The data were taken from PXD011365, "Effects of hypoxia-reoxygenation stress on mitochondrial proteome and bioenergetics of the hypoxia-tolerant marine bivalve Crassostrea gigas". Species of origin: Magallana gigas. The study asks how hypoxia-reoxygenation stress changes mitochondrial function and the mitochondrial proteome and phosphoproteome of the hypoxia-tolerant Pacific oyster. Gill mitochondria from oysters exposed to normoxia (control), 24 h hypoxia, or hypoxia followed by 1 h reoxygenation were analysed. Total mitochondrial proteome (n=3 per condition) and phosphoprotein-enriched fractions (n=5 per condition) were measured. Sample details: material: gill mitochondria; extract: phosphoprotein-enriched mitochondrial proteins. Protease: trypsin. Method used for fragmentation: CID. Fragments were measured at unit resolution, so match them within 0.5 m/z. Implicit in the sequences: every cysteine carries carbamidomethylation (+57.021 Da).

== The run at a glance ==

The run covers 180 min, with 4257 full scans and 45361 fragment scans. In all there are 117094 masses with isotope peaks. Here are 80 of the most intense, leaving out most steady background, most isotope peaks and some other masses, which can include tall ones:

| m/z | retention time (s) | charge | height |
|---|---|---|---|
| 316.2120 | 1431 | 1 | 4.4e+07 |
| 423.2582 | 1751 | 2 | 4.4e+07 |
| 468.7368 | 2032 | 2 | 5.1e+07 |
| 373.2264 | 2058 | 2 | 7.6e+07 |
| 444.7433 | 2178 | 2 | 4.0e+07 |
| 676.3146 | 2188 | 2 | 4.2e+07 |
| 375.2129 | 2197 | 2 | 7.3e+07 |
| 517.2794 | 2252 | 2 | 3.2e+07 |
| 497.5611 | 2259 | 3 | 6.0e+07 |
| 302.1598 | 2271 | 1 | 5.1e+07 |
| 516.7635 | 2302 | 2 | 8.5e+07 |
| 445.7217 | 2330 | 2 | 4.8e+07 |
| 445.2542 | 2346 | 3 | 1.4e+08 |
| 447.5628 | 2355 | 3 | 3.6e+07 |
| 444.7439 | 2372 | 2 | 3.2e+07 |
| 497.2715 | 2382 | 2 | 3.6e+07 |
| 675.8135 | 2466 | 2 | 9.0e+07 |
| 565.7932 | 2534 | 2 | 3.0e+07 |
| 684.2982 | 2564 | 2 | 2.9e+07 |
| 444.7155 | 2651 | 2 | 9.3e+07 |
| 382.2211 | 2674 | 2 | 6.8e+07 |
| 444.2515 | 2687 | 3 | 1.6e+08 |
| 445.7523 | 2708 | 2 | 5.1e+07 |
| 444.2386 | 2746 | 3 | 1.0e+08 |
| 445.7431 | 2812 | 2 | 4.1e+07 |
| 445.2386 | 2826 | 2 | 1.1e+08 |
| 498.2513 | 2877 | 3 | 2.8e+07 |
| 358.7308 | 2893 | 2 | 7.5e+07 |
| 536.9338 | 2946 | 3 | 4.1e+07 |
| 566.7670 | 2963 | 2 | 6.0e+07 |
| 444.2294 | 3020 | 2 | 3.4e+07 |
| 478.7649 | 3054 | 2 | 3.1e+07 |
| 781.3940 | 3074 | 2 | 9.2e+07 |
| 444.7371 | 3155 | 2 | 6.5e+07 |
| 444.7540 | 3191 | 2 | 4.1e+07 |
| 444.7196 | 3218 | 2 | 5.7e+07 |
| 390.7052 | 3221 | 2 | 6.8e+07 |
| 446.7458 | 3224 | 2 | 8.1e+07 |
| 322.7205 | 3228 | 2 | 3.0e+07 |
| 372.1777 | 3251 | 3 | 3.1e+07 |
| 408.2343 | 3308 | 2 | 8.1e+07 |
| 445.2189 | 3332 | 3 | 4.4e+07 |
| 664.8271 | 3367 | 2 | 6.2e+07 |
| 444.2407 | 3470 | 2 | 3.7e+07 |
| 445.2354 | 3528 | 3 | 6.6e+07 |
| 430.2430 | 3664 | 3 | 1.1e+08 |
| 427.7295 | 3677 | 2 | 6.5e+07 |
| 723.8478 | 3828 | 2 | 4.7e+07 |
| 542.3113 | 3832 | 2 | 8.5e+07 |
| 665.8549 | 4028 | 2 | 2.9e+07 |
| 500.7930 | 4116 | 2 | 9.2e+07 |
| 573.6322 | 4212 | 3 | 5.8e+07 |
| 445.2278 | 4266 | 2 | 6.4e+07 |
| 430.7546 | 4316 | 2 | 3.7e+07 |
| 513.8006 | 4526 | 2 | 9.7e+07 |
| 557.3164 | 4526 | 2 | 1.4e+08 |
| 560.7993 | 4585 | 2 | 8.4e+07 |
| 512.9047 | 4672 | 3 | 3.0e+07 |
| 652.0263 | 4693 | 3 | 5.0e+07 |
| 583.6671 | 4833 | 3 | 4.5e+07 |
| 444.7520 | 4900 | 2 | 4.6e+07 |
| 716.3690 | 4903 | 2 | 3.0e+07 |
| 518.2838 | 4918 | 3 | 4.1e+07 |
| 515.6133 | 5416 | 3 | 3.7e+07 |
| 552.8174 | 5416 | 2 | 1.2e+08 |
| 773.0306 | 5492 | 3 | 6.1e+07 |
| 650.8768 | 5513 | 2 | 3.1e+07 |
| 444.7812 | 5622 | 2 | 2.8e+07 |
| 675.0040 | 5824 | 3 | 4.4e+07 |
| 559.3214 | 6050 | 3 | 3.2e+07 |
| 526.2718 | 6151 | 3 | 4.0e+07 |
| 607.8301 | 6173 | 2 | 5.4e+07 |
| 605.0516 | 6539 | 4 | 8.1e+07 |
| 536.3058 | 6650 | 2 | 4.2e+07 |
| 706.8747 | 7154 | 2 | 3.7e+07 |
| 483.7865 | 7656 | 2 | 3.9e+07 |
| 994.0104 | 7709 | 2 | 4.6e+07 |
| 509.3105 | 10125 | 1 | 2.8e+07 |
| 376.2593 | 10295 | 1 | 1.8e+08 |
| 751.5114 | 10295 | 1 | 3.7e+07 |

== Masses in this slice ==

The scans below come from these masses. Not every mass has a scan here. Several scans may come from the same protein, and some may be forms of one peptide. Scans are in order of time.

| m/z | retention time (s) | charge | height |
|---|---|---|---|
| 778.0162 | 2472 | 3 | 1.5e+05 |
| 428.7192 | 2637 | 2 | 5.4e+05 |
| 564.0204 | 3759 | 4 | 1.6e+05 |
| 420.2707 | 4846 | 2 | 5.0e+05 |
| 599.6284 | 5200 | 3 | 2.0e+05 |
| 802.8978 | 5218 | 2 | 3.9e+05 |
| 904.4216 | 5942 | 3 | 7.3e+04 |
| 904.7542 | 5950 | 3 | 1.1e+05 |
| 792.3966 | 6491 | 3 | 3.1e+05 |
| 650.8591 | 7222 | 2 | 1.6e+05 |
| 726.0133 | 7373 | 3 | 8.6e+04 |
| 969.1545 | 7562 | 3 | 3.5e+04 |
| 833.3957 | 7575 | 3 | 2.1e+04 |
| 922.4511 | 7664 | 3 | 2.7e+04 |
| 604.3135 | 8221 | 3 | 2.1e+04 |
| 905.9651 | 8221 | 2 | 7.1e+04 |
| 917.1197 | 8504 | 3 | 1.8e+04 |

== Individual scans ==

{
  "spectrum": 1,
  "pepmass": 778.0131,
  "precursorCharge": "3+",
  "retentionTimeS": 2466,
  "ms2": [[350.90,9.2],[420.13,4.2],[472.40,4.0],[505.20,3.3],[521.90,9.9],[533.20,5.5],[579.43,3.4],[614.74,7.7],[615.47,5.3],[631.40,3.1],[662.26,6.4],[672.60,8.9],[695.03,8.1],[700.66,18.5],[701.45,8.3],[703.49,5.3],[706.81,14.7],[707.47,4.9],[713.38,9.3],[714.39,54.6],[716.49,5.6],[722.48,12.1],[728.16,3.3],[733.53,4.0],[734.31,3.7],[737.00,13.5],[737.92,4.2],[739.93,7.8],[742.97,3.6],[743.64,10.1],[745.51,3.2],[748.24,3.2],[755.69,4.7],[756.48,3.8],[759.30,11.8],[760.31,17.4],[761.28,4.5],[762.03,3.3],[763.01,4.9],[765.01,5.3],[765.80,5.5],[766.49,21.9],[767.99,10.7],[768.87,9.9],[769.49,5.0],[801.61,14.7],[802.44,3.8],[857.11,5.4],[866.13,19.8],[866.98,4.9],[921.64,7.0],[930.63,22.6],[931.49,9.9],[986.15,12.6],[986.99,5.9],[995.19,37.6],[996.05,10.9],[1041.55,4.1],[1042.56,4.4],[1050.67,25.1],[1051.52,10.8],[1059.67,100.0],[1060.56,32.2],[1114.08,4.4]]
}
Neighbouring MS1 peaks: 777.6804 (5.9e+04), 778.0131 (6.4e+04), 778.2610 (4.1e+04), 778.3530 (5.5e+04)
Annotation: 350.90: y6++, 1042.56: y9 +VQD, 521.90: y9++, 672.60: y12++ +DAD, 737.00: y13++ +E, 801.61: y14++ +E, 866.13: y15++ +E, 930.63: y16++ +E, 995.19: y17++ +E, 1059.67: y18++ +E, 706.81: y18+++, 759.30: b13++, 986.15: y17-H2O++, 713.38: b6-H2O, 700.66: y6 or y18-H2O+++, 1050.67: y18-H2O++ or b18++
Candidates: {"N[+0.9840]VEEEEEEDADVQDKRPSGR": "low, 50%", "NVEEEEEEDADVQDKRPSGR selected as M+1": "low, 40%"}

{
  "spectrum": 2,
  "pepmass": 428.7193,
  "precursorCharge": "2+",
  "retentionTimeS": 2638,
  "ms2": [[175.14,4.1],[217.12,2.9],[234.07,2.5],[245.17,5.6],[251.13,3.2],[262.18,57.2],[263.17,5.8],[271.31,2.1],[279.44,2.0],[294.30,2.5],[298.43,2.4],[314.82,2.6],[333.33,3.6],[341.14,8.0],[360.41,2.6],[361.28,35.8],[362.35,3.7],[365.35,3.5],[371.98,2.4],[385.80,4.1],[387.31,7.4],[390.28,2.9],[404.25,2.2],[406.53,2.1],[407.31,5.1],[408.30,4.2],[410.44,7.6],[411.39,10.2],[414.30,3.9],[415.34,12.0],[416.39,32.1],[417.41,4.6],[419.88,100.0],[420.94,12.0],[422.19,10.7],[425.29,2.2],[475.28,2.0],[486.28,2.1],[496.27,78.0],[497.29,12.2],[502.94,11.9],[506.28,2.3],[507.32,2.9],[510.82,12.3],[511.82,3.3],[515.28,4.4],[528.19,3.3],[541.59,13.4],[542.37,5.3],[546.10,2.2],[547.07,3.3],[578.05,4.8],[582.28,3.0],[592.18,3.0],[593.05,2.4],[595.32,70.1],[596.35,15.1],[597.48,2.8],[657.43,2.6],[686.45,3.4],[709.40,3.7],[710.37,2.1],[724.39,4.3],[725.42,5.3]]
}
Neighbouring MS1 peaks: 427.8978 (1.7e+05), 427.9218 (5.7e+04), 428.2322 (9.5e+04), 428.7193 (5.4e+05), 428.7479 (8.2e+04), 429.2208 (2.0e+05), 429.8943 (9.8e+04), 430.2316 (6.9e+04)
Annotation: 175.14: y1 +R, 425.29: y3 +YS, 496.27: y4 +A, 595.32: y5 +V, 709.40: y6 +N, 361.28: b3 +FNV, 414.30: b4-H2O, 415.34: b4-NH3, 234.07: a2, 262.18: y2 or b2, 419.88: prec-H2O++, 362.35: b3 13C, 497.29: y4 13C, 596.35: y5 13C, 710.37: y6 13C
Candidates: {"FNVAYSR": "very high, 99%"}

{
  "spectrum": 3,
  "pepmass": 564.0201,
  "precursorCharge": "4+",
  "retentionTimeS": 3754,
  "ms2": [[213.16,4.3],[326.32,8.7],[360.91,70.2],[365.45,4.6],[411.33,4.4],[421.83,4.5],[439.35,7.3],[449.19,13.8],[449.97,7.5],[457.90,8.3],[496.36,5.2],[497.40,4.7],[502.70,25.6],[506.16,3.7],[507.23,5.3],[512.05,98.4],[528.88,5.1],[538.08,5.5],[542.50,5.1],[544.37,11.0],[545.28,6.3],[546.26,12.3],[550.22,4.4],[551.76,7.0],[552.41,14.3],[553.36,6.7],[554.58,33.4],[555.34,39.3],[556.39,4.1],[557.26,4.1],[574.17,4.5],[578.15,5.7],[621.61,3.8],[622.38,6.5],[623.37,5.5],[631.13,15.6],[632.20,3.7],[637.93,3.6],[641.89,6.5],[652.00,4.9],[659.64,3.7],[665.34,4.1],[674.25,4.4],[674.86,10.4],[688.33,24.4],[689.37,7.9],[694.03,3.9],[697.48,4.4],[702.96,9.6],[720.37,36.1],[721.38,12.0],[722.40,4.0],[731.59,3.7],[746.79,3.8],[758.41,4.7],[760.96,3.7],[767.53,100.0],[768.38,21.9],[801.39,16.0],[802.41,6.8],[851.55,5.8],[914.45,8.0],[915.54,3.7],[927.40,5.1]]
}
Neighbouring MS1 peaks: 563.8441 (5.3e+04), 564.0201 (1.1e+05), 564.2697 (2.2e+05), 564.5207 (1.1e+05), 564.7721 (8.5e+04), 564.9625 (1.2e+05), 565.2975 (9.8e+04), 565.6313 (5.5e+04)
Annotation: 552.41: y4, 720.37: y6 +PA, 360.91: y6++, 631.13: b12++, 702.96: b14++ +SG, 767.53: b15++ +E, 512.05: b15+++, 544.37: b16+++ +P, 851.55: b17++ +A, 546.26: a6, 553.36: y4 13C, 721.38: y6 13C
Candidates: {"ACVEGGAHHLDISGEPAYIEK": "very high, 99%"}

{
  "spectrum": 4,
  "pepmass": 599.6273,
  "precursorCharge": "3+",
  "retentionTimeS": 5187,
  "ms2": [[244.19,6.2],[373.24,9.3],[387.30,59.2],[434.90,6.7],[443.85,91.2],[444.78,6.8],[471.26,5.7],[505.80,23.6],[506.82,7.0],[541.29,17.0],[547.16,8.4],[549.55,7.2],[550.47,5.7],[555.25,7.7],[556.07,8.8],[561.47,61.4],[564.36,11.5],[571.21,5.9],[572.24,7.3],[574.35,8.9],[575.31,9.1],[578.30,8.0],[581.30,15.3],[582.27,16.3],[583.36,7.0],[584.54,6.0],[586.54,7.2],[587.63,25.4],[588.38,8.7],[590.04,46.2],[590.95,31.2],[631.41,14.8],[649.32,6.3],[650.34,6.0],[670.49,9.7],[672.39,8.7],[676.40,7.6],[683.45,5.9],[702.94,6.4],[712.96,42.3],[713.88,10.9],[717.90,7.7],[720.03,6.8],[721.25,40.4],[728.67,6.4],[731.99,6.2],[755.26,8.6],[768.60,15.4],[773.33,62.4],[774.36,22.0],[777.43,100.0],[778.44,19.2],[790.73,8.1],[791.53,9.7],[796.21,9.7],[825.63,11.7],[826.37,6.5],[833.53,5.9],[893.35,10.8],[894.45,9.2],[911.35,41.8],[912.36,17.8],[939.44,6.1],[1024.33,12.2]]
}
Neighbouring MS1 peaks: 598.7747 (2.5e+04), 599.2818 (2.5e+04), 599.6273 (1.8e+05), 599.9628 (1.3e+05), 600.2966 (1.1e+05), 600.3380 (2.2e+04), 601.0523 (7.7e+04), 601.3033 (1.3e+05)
Annotation: none made
Candidates: no confident match

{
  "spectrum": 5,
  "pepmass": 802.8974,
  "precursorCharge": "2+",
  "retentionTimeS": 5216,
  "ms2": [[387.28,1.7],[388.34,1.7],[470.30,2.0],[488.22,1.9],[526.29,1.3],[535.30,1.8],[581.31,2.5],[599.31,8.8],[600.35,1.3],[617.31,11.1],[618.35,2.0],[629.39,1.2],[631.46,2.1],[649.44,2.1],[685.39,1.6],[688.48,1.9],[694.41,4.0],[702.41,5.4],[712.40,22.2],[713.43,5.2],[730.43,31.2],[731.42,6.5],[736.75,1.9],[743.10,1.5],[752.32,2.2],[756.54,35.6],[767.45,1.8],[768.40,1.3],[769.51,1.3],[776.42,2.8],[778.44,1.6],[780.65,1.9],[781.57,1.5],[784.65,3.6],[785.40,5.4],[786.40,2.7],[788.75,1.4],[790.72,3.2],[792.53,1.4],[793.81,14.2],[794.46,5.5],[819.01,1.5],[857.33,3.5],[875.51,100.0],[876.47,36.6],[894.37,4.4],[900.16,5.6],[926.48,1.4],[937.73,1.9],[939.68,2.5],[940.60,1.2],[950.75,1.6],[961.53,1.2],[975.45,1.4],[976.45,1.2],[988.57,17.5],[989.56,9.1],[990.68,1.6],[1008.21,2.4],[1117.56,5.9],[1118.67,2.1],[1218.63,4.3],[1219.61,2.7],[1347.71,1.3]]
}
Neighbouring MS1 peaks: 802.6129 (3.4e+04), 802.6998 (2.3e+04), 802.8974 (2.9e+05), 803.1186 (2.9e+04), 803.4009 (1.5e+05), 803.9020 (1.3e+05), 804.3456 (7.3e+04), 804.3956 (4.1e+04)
Annotation: 649.44: y6, 875.51: y8 +PE, 988.57: y9 +I, 1117.56: y10 +E, 1218.63: y11 +T, 752.32: y14++ +GVE, 617.31: b6, 730.43: b7 +I, 631.46: y6-H2O, 599.31: b6-H2O, 712.40: b7-H2O, 702.41: a7, 793.81: prec-H2O++, 600.35: b6-H2O 13C, 618.35: b6 13C, 713.43: b7-H2O 13C, 731.42: b7 13C, 876.47: y8 13C, 989.56: y9 13C, 1118.67: y10 13C, 1219.61: y11 13C
Candidates: {"TGVETEIPENFGGVR": "very high, 99%"}

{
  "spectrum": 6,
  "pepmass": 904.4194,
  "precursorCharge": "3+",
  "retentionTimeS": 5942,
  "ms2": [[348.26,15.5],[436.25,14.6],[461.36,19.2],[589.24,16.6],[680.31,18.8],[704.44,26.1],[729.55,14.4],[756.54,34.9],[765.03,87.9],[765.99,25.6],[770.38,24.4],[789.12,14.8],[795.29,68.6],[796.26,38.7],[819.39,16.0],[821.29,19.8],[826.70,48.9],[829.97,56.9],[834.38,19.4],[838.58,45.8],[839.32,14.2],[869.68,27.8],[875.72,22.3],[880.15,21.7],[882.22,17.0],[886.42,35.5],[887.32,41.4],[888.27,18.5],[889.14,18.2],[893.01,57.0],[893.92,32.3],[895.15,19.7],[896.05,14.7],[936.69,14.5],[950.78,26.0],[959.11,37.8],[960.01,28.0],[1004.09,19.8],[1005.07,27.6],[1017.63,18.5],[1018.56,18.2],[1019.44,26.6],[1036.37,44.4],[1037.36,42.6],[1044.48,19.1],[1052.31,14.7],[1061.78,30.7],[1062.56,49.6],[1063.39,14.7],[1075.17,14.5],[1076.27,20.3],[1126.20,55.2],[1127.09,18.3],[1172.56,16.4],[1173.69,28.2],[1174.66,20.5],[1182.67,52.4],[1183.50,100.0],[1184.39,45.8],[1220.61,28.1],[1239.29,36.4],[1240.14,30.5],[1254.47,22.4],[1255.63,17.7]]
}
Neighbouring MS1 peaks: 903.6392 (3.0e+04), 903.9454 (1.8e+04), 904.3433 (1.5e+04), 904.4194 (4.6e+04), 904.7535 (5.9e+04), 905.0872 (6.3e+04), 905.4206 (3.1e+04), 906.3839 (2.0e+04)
Annotation: 436.25: y4, 680.31: y6 +DE, 795.29: y7 +D, 1036.37: y9 +QI, 1183.50: y10 +F, 1254.47: y11 +A, 770.38: y14++ +GNN, 834.38: y15++ +Q, 1061.78: y19++, 1126.20: y20++ +K, 1182.67: y21++ +L, 1239.29: y22++ +I, 826.70: y22+++, 875.72: y23+++ +F, 348.26: b3 +SFI, 461.36: b4 +L, 589.24: b5 +K, 704.44: b6 +D, 1044.48: b9 +PNE, 1172.56: b10 +Q, 729.55: b13++ +GNN, 765.03: b14++ +A, 838.58: b15++ +F, 959.11: b17++ +QI, 1019.44: y9-NH3, 796.26: y7 13C, 1184.39: y10 13C, 1255.63: y11 13C
Candidates: {"SFILKDPNEQGNNAFQIDDESDSK": "very high, 99%"}

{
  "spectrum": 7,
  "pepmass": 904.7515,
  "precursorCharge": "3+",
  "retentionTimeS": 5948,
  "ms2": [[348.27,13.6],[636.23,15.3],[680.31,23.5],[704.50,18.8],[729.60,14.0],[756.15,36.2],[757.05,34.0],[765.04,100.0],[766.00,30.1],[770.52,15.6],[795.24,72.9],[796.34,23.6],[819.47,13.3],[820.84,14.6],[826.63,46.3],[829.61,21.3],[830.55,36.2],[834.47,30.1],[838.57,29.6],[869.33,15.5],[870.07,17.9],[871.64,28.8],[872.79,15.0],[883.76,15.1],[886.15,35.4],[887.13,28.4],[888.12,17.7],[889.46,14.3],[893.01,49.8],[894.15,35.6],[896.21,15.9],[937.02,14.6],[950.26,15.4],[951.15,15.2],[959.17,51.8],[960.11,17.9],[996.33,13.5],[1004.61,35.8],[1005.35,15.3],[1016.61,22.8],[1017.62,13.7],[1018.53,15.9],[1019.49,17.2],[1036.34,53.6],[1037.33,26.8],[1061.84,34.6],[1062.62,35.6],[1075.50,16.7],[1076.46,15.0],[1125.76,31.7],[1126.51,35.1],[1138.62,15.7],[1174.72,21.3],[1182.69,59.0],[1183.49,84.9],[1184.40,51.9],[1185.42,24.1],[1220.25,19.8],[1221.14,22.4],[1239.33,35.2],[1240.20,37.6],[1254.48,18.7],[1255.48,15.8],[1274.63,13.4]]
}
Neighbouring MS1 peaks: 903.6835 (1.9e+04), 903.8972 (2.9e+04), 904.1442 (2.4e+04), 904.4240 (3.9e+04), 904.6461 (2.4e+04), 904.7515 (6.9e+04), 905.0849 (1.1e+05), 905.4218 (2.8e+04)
Annotation: 680.31: y6, 795.24: y7 +D, 1036.34: y9 +QI, 1183.49: y10 +F, 1254.48: y11 +A, 770.52: y14++ +GNN, 834.47: y15++ +Q, 1004.61: y18++ +PNE, 1061.84: y19++ +D, 1125.76: y20++ +K, 1182.69: y21++ +L, 826.63: y22+++ +I, 348.27: b3 +SFI, 704.50: b6 +LKD, 729.60: b13++, 765.04: b14++ +A, 838.57: b15++ +F, 959.17: b17++ +QI, 1016.61: b18++ +D, 1138.62: b20++ +DE, 1239.33: y22++ or b22++, 796.34: y7 13C, 1037.33: y9 13C, 1184.40: y10 13C, 1255.48: y11 13C
Candidates: {"SFILKDPNEQGNNAFQIDDESDSK selected as M+1": "high, 85%", "another sequence or form": "very low, 15%"}

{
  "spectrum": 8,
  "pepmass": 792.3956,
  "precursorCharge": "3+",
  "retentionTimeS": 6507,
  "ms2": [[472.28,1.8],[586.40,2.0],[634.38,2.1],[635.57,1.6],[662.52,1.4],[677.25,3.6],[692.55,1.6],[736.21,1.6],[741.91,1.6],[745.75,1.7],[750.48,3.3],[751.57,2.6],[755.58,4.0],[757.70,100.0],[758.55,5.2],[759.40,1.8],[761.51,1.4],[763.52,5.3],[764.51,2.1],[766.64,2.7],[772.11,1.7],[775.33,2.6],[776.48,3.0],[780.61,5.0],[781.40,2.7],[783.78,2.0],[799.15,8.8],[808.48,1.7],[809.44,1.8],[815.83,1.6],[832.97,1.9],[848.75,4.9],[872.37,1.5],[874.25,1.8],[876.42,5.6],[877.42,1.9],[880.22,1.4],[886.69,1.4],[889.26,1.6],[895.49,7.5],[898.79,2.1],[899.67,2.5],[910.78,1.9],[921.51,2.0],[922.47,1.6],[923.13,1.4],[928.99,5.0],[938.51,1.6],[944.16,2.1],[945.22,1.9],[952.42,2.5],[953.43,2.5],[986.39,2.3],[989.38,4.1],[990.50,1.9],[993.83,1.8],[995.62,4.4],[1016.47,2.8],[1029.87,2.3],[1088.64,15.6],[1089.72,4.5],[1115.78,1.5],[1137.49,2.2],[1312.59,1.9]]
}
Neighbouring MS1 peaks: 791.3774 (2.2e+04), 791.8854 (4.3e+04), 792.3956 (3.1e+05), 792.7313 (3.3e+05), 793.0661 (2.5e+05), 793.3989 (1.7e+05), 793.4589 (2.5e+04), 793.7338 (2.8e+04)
Annotation: 634.38: y5, 763.52: y6 +E, 876.42: y7 +I, 989.38: y8 +I, 895.49: y15++, 995.62: y17++ +TV, 1088.64: y19++ +GE, 586.40: b6, 1016.47: b10, 750.48: b14++, 928.99: b17++ +IED, 764.51: y6 13C, 877.42: y7 13C, 990.50: y8 13C
Candidates: {"AKGETVGEEDIEKIIEDESQR": "high, 90%"}

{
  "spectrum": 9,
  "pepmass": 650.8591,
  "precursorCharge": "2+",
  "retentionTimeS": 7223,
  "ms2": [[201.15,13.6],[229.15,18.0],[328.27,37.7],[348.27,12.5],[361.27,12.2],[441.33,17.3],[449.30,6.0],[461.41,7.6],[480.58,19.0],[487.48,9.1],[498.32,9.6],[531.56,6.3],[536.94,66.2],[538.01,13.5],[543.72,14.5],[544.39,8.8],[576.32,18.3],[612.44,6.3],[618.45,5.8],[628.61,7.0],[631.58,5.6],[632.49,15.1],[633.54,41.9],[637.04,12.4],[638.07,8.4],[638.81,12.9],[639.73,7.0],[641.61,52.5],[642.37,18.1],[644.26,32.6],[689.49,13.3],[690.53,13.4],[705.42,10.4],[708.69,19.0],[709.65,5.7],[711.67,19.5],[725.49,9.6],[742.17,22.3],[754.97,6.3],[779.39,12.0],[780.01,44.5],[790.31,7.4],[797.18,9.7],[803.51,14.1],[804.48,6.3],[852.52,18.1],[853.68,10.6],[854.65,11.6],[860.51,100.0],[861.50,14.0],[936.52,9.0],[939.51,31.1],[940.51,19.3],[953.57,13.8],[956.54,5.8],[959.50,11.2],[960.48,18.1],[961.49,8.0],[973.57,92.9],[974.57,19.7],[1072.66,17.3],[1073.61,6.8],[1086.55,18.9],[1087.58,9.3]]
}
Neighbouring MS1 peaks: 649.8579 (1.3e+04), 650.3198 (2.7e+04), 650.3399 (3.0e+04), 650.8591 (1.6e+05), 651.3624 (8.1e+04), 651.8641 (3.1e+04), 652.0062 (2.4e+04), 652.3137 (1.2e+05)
Annotation: 348.27: y3 +SNK, 461.41: y4 +L, 576.32: y5 +D, 689.49: y6 +L, 803.51: y7 +N, 860.51: y8 +G, 973.57: y9 +L, 487.48: y9++, 1072.66: y10 +V, 536.94: y10++, 229.15: b2 +DL, 328.27: b3 +V, 441.33: b4 +L, 498.32: b5 +G, 612.44: b6 +N, 725.49: b7 +L, 953.57: b9 +DL, 956.54: y9-NH3, 936.52: b9-NH3, 201.15: a2, 641.61: prec-H2O++, 804.48: y7 13C, 861.50: y8 13C, 974.57: y9 13C, 1073.61: y10 13C
Candidates: {"DLVLGNLDLSNK": "very high, 99%"}

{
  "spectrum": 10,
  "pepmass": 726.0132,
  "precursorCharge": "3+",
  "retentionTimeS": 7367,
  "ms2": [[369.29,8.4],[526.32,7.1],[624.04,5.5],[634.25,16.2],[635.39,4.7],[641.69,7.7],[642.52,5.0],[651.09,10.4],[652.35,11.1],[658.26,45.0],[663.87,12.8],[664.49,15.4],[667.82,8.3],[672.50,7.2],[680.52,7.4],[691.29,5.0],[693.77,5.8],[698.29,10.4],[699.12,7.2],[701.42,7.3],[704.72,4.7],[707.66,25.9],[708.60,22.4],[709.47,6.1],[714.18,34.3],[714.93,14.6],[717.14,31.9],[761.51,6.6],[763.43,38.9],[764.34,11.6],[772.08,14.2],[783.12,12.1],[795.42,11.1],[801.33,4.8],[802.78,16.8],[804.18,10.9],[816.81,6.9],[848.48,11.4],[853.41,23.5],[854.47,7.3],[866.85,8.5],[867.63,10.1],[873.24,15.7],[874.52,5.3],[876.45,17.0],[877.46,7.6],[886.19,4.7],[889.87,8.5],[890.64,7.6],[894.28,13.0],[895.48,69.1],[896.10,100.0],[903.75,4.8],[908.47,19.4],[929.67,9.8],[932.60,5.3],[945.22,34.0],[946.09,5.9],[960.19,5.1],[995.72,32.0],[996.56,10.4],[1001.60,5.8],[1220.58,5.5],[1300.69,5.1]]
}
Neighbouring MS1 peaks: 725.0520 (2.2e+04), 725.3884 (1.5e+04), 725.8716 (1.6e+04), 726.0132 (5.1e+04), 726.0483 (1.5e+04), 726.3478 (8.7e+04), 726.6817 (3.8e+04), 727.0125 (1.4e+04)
Relative to scan 8, the neutral mass is about 199.15 Da lighter. Recurring here: scan 8's y5, y6, y7, y15++ and y17++. Shifted by that mass, divided by the ion's charge: that scan's b14++ to 651.09 (b12++ here).
Annotation: 634.25: y5, 763.43: y6 +E, 876.45: y7 +I, 624.04: y10++ +EKI, 680.52: y11++ +I, 802.78: y13++ +ED, 866.85: y14++ +E, 895.48: y15++ +G, 945.22: y16++ +V, 995.72: y17++ +T, 1300.69: b12, 651.09: b12++, 707.66: b13++ +I, 772.08: b14++ +E, 894.28: b16++ +DE, 1001.60: b18++ +SQ, 369.29: b4-H2O, 698.29: b13-H2O++, 635.39: y5 13C, 764.34: y6 13C, 877.46: y7 13C
Candidates: {"GETVGEEDIEKIIEDESQR": "very high, 99%"}

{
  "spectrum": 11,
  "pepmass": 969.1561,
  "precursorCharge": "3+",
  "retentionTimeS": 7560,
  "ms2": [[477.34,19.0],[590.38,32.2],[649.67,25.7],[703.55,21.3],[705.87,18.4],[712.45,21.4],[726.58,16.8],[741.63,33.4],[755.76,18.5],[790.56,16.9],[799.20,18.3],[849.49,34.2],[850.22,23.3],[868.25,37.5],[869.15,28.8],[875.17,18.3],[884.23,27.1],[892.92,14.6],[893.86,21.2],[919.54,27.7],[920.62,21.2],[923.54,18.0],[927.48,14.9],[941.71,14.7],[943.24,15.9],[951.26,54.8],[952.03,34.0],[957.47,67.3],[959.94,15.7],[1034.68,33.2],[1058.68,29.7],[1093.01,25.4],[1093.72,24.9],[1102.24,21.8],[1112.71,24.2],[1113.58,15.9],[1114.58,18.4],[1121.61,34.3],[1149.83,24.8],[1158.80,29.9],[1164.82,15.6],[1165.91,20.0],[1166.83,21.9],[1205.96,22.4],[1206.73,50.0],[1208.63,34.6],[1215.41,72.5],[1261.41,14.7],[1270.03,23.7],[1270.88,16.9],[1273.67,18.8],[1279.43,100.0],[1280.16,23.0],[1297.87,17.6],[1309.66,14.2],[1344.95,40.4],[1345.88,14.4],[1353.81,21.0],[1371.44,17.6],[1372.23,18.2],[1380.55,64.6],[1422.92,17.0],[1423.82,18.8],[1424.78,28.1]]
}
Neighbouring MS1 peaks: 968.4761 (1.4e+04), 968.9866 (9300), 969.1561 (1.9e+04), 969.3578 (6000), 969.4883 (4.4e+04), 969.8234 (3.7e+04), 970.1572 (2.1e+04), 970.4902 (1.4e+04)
Annotation: 477.34: y4, 590.38: y5 +L, 703.55: y6 +L, 790.56: y7 +S, 919.54: y8 +E, 1034.68: y9 +D, 1121.61: y10 +S, 1208.63: y11 +S, 1309.66: y12 +T, 1424.78: y13 +D, 1297.87: b12, 649.67: b12++, 705.87: b13++ +I, 741.63: b14++ +A, 799.20: b15++ +D, 849.49: b16++ +T, 892.92: b17++ +S, 1058.68: b20++ +SDE, 1102.24: b21++ +S, 1158.80: b22++ +L, 1215.41: b23++ +L, 1279.43: b24++ +Q, 1344.95: b25++ +M, 1380.55: b26++ +A, 884.23: b17-H2O++, 927.48: b18-H2O++, 1149.83: b22-H2O++, 1371.44: b26-H2O++, 957.47: b9-NH3 or y18-H2O++
Candidates: {"RTGNDLESTPIIIADTSSDESLLQMAK": "very high, 99%"}

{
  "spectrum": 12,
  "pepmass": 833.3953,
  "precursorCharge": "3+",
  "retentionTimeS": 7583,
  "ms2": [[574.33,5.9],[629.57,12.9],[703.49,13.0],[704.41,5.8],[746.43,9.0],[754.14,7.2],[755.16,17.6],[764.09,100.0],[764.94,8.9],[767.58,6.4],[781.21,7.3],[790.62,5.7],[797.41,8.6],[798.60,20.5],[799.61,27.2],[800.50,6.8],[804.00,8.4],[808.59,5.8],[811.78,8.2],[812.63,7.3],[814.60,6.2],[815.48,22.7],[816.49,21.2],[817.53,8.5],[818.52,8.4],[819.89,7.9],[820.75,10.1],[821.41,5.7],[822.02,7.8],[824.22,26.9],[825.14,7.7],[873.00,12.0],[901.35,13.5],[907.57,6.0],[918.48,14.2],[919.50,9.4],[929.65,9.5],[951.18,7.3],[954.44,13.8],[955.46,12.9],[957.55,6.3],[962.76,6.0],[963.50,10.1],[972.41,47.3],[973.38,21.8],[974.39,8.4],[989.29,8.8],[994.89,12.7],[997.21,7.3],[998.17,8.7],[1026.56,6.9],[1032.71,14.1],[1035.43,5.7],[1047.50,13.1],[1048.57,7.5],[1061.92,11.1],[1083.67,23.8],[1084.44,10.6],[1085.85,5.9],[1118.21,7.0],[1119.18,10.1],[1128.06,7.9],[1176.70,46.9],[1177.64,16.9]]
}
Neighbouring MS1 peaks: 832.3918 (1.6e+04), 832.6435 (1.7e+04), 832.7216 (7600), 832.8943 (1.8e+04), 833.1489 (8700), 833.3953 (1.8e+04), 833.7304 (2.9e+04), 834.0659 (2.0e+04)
Annotation: 574.33: y4, 703.49: y5 +E, 918.48: y7 +SQ, 1047.50: y8 +E, 629.57: y10++ +PI, 764.09: y13++ +PDG, 799.61: y14++ +A, 873.00: y15++ +F, 997.21: y17++ +TM[+15.9949], 901.35: b7, 972.41: b8 +A, 1083.67: b19++, 1176.70: b20++ +W, 704.41: y5 13C, 919.50: y7 13C, 973.38: b8 13C, 1048.57: y8 13C
Candidates: {"FMVQTM[+15.9949]FAPDGPIESQEQLWK": "low, 50%", "FM[+15.9949]VQTMFAPDGPIESQEQLWK": "low, 40%"}

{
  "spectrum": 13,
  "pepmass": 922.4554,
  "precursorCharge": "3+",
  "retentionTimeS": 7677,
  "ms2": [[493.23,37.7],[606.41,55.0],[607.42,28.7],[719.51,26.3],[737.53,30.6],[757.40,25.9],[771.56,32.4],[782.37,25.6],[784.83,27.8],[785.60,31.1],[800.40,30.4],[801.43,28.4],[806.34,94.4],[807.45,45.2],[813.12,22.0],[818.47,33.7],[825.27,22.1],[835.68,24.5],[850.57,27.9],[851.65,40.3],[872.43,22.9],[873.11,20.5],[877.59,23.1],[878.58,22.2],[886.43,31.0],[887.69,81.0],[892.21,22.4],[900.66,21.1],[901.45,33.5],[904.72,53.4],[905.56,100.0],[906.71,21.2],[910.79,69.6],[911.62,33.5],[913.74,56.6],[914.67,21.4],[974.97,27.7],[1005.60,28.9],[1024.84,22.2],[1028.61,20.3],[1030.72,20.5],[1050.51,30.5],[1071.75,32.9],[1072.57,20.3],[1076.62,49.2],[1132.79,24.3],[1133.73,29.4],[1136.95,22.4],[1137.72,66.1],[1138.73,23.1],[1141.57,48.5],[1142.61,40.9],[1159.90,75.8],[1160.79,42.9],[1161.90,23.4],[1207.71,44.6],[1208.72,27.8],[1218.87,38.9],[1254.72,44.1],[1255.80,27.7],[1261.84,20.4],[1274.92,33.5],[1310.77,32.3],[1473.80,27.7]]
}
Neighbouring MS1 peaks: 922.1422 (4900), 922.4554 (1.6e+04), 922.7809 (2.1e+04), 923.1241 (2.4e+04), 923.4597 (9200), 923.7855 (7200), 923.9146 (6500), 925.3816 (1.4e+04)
Annotation: 493.23: y4, 606.41: y5 +L, 719.51: y6 +L, 806.34: y7 +S, 1050.51: y9 +DE, 1137.72: y10 +S, 813.12: y15++, 974.97: y18++ +PII, 818.47: b8, 1028.61: b10 +PI, 1141.57: b11 +I, 1254.72: b12 +I, 771.56: b15++ +ADT, 1136.95: b22++, 1274.92: b24++ +QM[+15.9949], 800.40: b8-H2O, 1071.75: b21-H2O++, 607.42: y5 13C, 807.45: y7 13C, 1138.73: y10 13C, 1142.61: b11 13C, 1255.80: b12 13C
Candidates: {"TGNDLESTPIIIADTSSDESLLQM[+15.9949]AK": "high, 90%"}

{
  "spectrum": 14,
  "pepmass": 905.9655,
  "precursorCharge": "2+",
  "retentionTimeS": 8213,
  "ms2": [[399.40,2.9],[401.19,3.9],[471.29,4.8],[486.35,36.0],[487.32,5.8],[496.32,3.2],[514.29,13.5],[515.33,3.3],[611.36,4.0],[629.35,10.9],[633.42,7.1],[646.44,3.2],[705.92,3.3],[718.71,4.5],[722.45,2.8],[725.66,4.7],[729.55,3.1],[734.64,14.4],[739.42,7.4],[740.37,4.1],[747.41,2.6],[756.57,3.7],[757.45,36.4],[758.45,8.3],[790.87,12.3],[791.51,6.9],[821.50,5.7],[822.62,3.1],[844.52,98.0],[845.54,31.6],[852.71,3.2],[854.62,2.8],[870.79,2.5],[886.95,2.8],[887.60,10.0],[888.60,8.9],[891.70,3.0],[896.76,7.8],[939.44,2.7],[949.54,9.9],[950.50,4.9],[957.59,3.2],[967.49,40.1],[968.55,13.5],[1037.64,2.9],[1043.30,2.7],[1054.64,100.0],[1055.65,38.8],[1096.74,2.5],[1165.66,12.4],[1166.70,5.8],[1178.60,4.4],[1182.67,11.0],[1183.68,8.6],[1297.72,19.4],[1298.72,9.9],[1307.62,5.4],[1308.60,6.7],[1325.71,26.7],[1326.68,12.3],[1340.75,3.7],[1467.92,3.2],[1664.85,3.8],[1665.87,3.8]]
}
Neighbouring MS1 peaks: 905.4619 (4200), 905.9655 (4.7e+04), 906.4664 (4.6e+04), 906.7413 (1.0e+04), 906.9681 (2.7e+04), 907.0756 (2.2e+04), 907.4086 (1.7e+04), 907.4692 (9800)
Annotation: 486.35: y4, 633.42: y5 +F, 747.41: y6 +N, 844.52: y7 +P, 957.59: y8 +L, 1054.64: y9 +P, 1182.67: y10 +Q, 1297.72: y11 +D, 705.92: y12++ +L, 1467.92: y13 +G, 734.64: y13++, 790.87: y14++ +I, 401.19: b4, 514.29: b5 +L, 629.35: b6 +D, 757.45: b7 +Q, 967.49: b9 +PL, 1178.60: b11 +PN, 1325.71: b12 +F, 1664.85: b15 +PEL, 1037.64: y9-NH3, 1165.66: y10-NH3, 496.32: b5-H2O, 611.36: b6-H2O, 739.42: b7-H2O, 949.54: b9-H2O, 1307.62: b12-H2O, 1308.60: b12-NH3, 487.32: y4 13C, 515.33: b5 13C, 758.45: b7 13C, 845.54: y7 13C, 968.55: b9 13C, 1055.65: y9 13C, 1166.70: y10-NH3 13C, 1183.68: y10 13C, 1298.72: y11 13C, 1326.68: b12 13C, 1665.87: b15 13C
Candidates: {"DDIGLDQPLPNFPELK": "very high, 99%"}

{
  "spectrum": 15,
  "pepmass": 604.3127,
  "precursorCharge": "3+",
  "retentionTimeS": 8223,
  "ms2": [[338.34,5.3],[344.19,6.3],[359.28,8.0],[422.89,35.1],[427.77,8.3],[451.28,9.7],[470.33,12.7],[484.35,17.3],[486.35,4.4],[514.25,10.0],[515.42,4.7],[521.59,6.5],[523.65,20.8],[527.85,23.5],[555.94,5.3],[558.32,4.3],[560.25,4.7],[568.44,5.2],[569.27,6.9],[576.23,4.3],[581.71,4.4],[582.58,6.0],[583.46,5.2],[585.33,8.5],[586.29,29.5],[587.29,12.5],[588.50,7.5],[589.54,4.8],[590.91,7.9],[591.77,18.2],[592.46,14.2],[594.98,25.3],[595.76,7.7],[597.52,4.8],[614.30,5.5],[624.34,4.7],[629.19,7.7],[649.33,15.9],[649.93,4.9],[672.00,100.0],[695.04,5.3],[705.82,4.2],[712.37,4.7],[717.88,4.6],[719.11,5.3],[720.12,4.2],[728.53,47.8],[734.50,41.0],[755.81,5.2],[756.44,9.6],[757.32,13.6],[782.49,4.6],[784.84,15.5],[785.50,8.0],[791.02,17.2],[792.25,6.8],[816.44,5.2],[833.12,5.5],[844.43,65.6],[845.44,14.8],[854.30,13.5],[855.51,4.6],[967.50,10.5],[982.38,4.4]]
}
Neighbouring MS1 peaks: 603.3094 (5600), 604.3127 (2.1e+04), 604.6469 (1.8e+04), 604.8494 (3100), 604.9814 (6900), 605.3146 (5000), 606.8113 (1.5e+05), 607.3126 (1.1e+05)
The same neutral mass as scan 14, in a different charge state and at about the same time. The peaks in common include that scan's b5, b6, b7, b9, y4, y7, y13++ and y14++.
Annotation: 486.35: y4, 844.43: y7 +PNF, 422.89: y7++, 527.85: y9++ +PL, 591.77: y10++ +Q, 649.33: y11++ +D, 734.50: y13++ +GL, 791.02: y14++ +I, 344.19: b3 +DDI, 514.25: b5 +GL, 629.19: b6 +D, 757.32: b7 +Q, 854.30: b8 +P, 427.77: b8++, 967.50: b9 +L, 484.35: b9++, 470.33: y8-H2O++, 845.44: y7 13C
Candidates: {"DDIGLDQPLPNFPELK": "very high, 99%"}

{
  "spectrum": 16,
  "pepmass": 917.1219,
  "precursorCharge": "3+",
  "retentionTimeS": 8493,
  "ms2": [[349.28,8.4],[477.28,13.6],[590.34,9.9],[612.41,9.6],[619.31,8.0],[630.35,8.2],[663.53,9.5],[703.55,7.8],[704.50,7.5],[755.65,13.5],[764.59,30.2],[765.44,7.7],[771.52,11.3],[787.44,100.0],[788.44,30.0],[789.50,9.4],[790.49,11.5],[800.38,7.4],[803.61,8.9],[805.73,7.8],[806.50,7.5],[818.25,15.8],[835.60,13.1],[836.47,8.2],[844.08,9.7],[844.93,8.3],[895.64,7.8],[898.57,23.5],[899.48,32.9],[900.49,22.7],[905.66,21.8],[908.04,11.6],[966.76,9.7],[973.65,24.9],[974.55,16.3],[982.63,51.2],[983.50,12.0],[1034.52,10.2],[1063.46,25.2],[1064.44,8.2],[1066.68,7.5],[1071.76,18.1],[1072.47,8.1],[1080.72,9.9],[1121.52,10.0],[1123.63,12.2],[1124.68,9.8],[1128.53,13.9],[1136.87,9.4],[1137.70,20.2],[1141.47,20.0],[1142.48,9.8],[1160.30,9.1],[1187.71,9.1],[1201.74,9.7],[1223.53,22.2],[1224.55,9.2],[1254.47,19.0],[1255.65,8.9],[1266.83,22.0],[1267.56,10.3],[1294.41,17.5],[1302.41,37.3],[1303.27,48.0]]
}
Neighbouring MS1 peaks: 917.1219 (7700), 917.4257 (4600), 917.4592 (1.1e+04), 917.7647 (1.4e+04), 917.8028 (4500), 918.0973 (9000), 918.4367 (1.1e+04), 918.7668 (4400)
Relative to scan 13, this peptide measures about 16.00 Da lighter. Shared peaks include scan 13's b8, b11, b12, b15++ and b22++. Shifted by that mass, divided by the ion's charge: scan 13's b24++ to 1266.83, y4 to 477.28, y5 to 590.34, y7 to 790.49, y9 to 1034.52.
Annotation: 349.28: y3 +MAK, 477.28: y4 +Q, 590.34: y5 +L, 790.49: y7 +SL, 1034.52: y9 +DE, 1121.52: y10 +S, 966.76: y18++, 630.35: b6, 818.25: b8 +ST, 1141.47: b11 +PII, 1254.47: b12 +I, 663.53: b13++ +A, 771.52: b15++ +DT, 1080.72: b21++, 1136.87: b22++ +L, 1266.83: b24++ +QM, 1302.41: b25++ +A, 800.38: b8-H2O, 805.73: b16-H2O++, 1142.48: b11 13C, 1255.65: b12 13C
Candidates: {"TGNDLESTPIIIADTSSDESLLQMAK": "high, 90%"}

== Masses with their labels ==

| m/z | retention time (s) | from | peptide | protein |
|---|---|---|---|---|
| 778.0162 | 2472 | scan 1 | N[+0.9840]VEEEEEEDADVQDKRPSGR (uncertain) | a variant or close relative of Anoctamin (A0A8W8JE65) |
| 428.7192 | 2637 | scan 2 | FNVAYSR | Anoctamin (A0A8W8JE65) |
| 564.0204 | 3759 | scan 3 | ACVEGGAHHLDISGEPAYIEK | Saccharopine dehydrogenase NADP binding domain-containing protein (A0A8W8IFC2) |
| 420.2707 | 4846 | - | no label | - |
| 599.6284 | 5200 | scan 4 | no label | - |
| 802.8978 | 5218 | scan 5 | TGVETEIPENFGGVR | Echinoderm microtubule-associated protein-like 1 (K1PWP8) |
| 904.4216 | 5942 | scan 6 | SFILKDPNEQGNNAFQIDDESDSK | Uncharacterized protein (A0A8W8INV4) |
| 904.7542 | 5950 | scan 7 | SFILKDPNEQGNNAFQIDDESDSK selected as M+1 | Uncharacterized protein (A0A8W8INV4) |
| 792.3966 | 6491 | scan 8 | AKGETVGEEDIEKIIEDESQR | Anoctamin (A0A8W8JE65) |
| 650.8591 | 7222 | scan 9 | DLVLGNLDLSNK | Uncharacterized protein (A0A8W8INV4) |
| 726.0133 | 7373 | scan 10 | GETVGEEDIEKIIEDESQR | Anoctamin (A0A8W8JE65) |
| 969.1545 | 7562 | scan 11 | RTGNDLESTPIIIADTSSDESLLQMAK | Saccharopine dehydrogenase NADP binding domain-containing protein (A0A8W8IFC2) |
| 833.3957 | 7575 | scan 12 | FMVQTM[+15.9949]FAPDGPIESQEQLWK (site uncertain) | Vesicle-associated membrane protein/synaptobrevin-binding protein (K1R586) |
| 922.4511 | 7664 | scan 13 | TGNDLESTPIIIADTSSDESLLQM[+15.9949]AK | Saccharopine dehydrogenase NADP binding domain-containing protein (A0A8W8IFC2) |
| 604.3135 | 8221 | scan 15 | DDIGLDQPLPNFPELK | Mitochondrial-processing peptidase subunit alpha (K1PQM1) |
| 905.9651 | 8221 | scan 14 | DDIGLDQPLPNFPELK | Mitochondrial-processing peptidase subunit alpha (K1PQM1) |
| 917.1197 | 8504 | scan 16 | TGNDLESTPIIIADTSSDESLLQMAK | Saccharopine dehydrogenase NADP binding domain-containing protein (A0A8W8IFC2) |

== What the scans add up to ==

- Scans 1, 2, 8 and 10: 4 peptides of Anoctamin (A0A8W8JE65, Magallana gigas) or of its close relatives.
- Scans 3, 11, 13 and 16: 3 peptides of Saccharopine dehydrogenase NADP binding domain-containing protein (A0A8W8IFC2, Magallana gigas). These scans cover residues 57-83 and 105-125 of its 420 residues.
- Scans 6, 7 and 9: 2 peptides of Uncharacterized protein (A0A8W8INV4, Magallana gigas). These scans cover residues 91-102 and 617-640 of its 825 residues.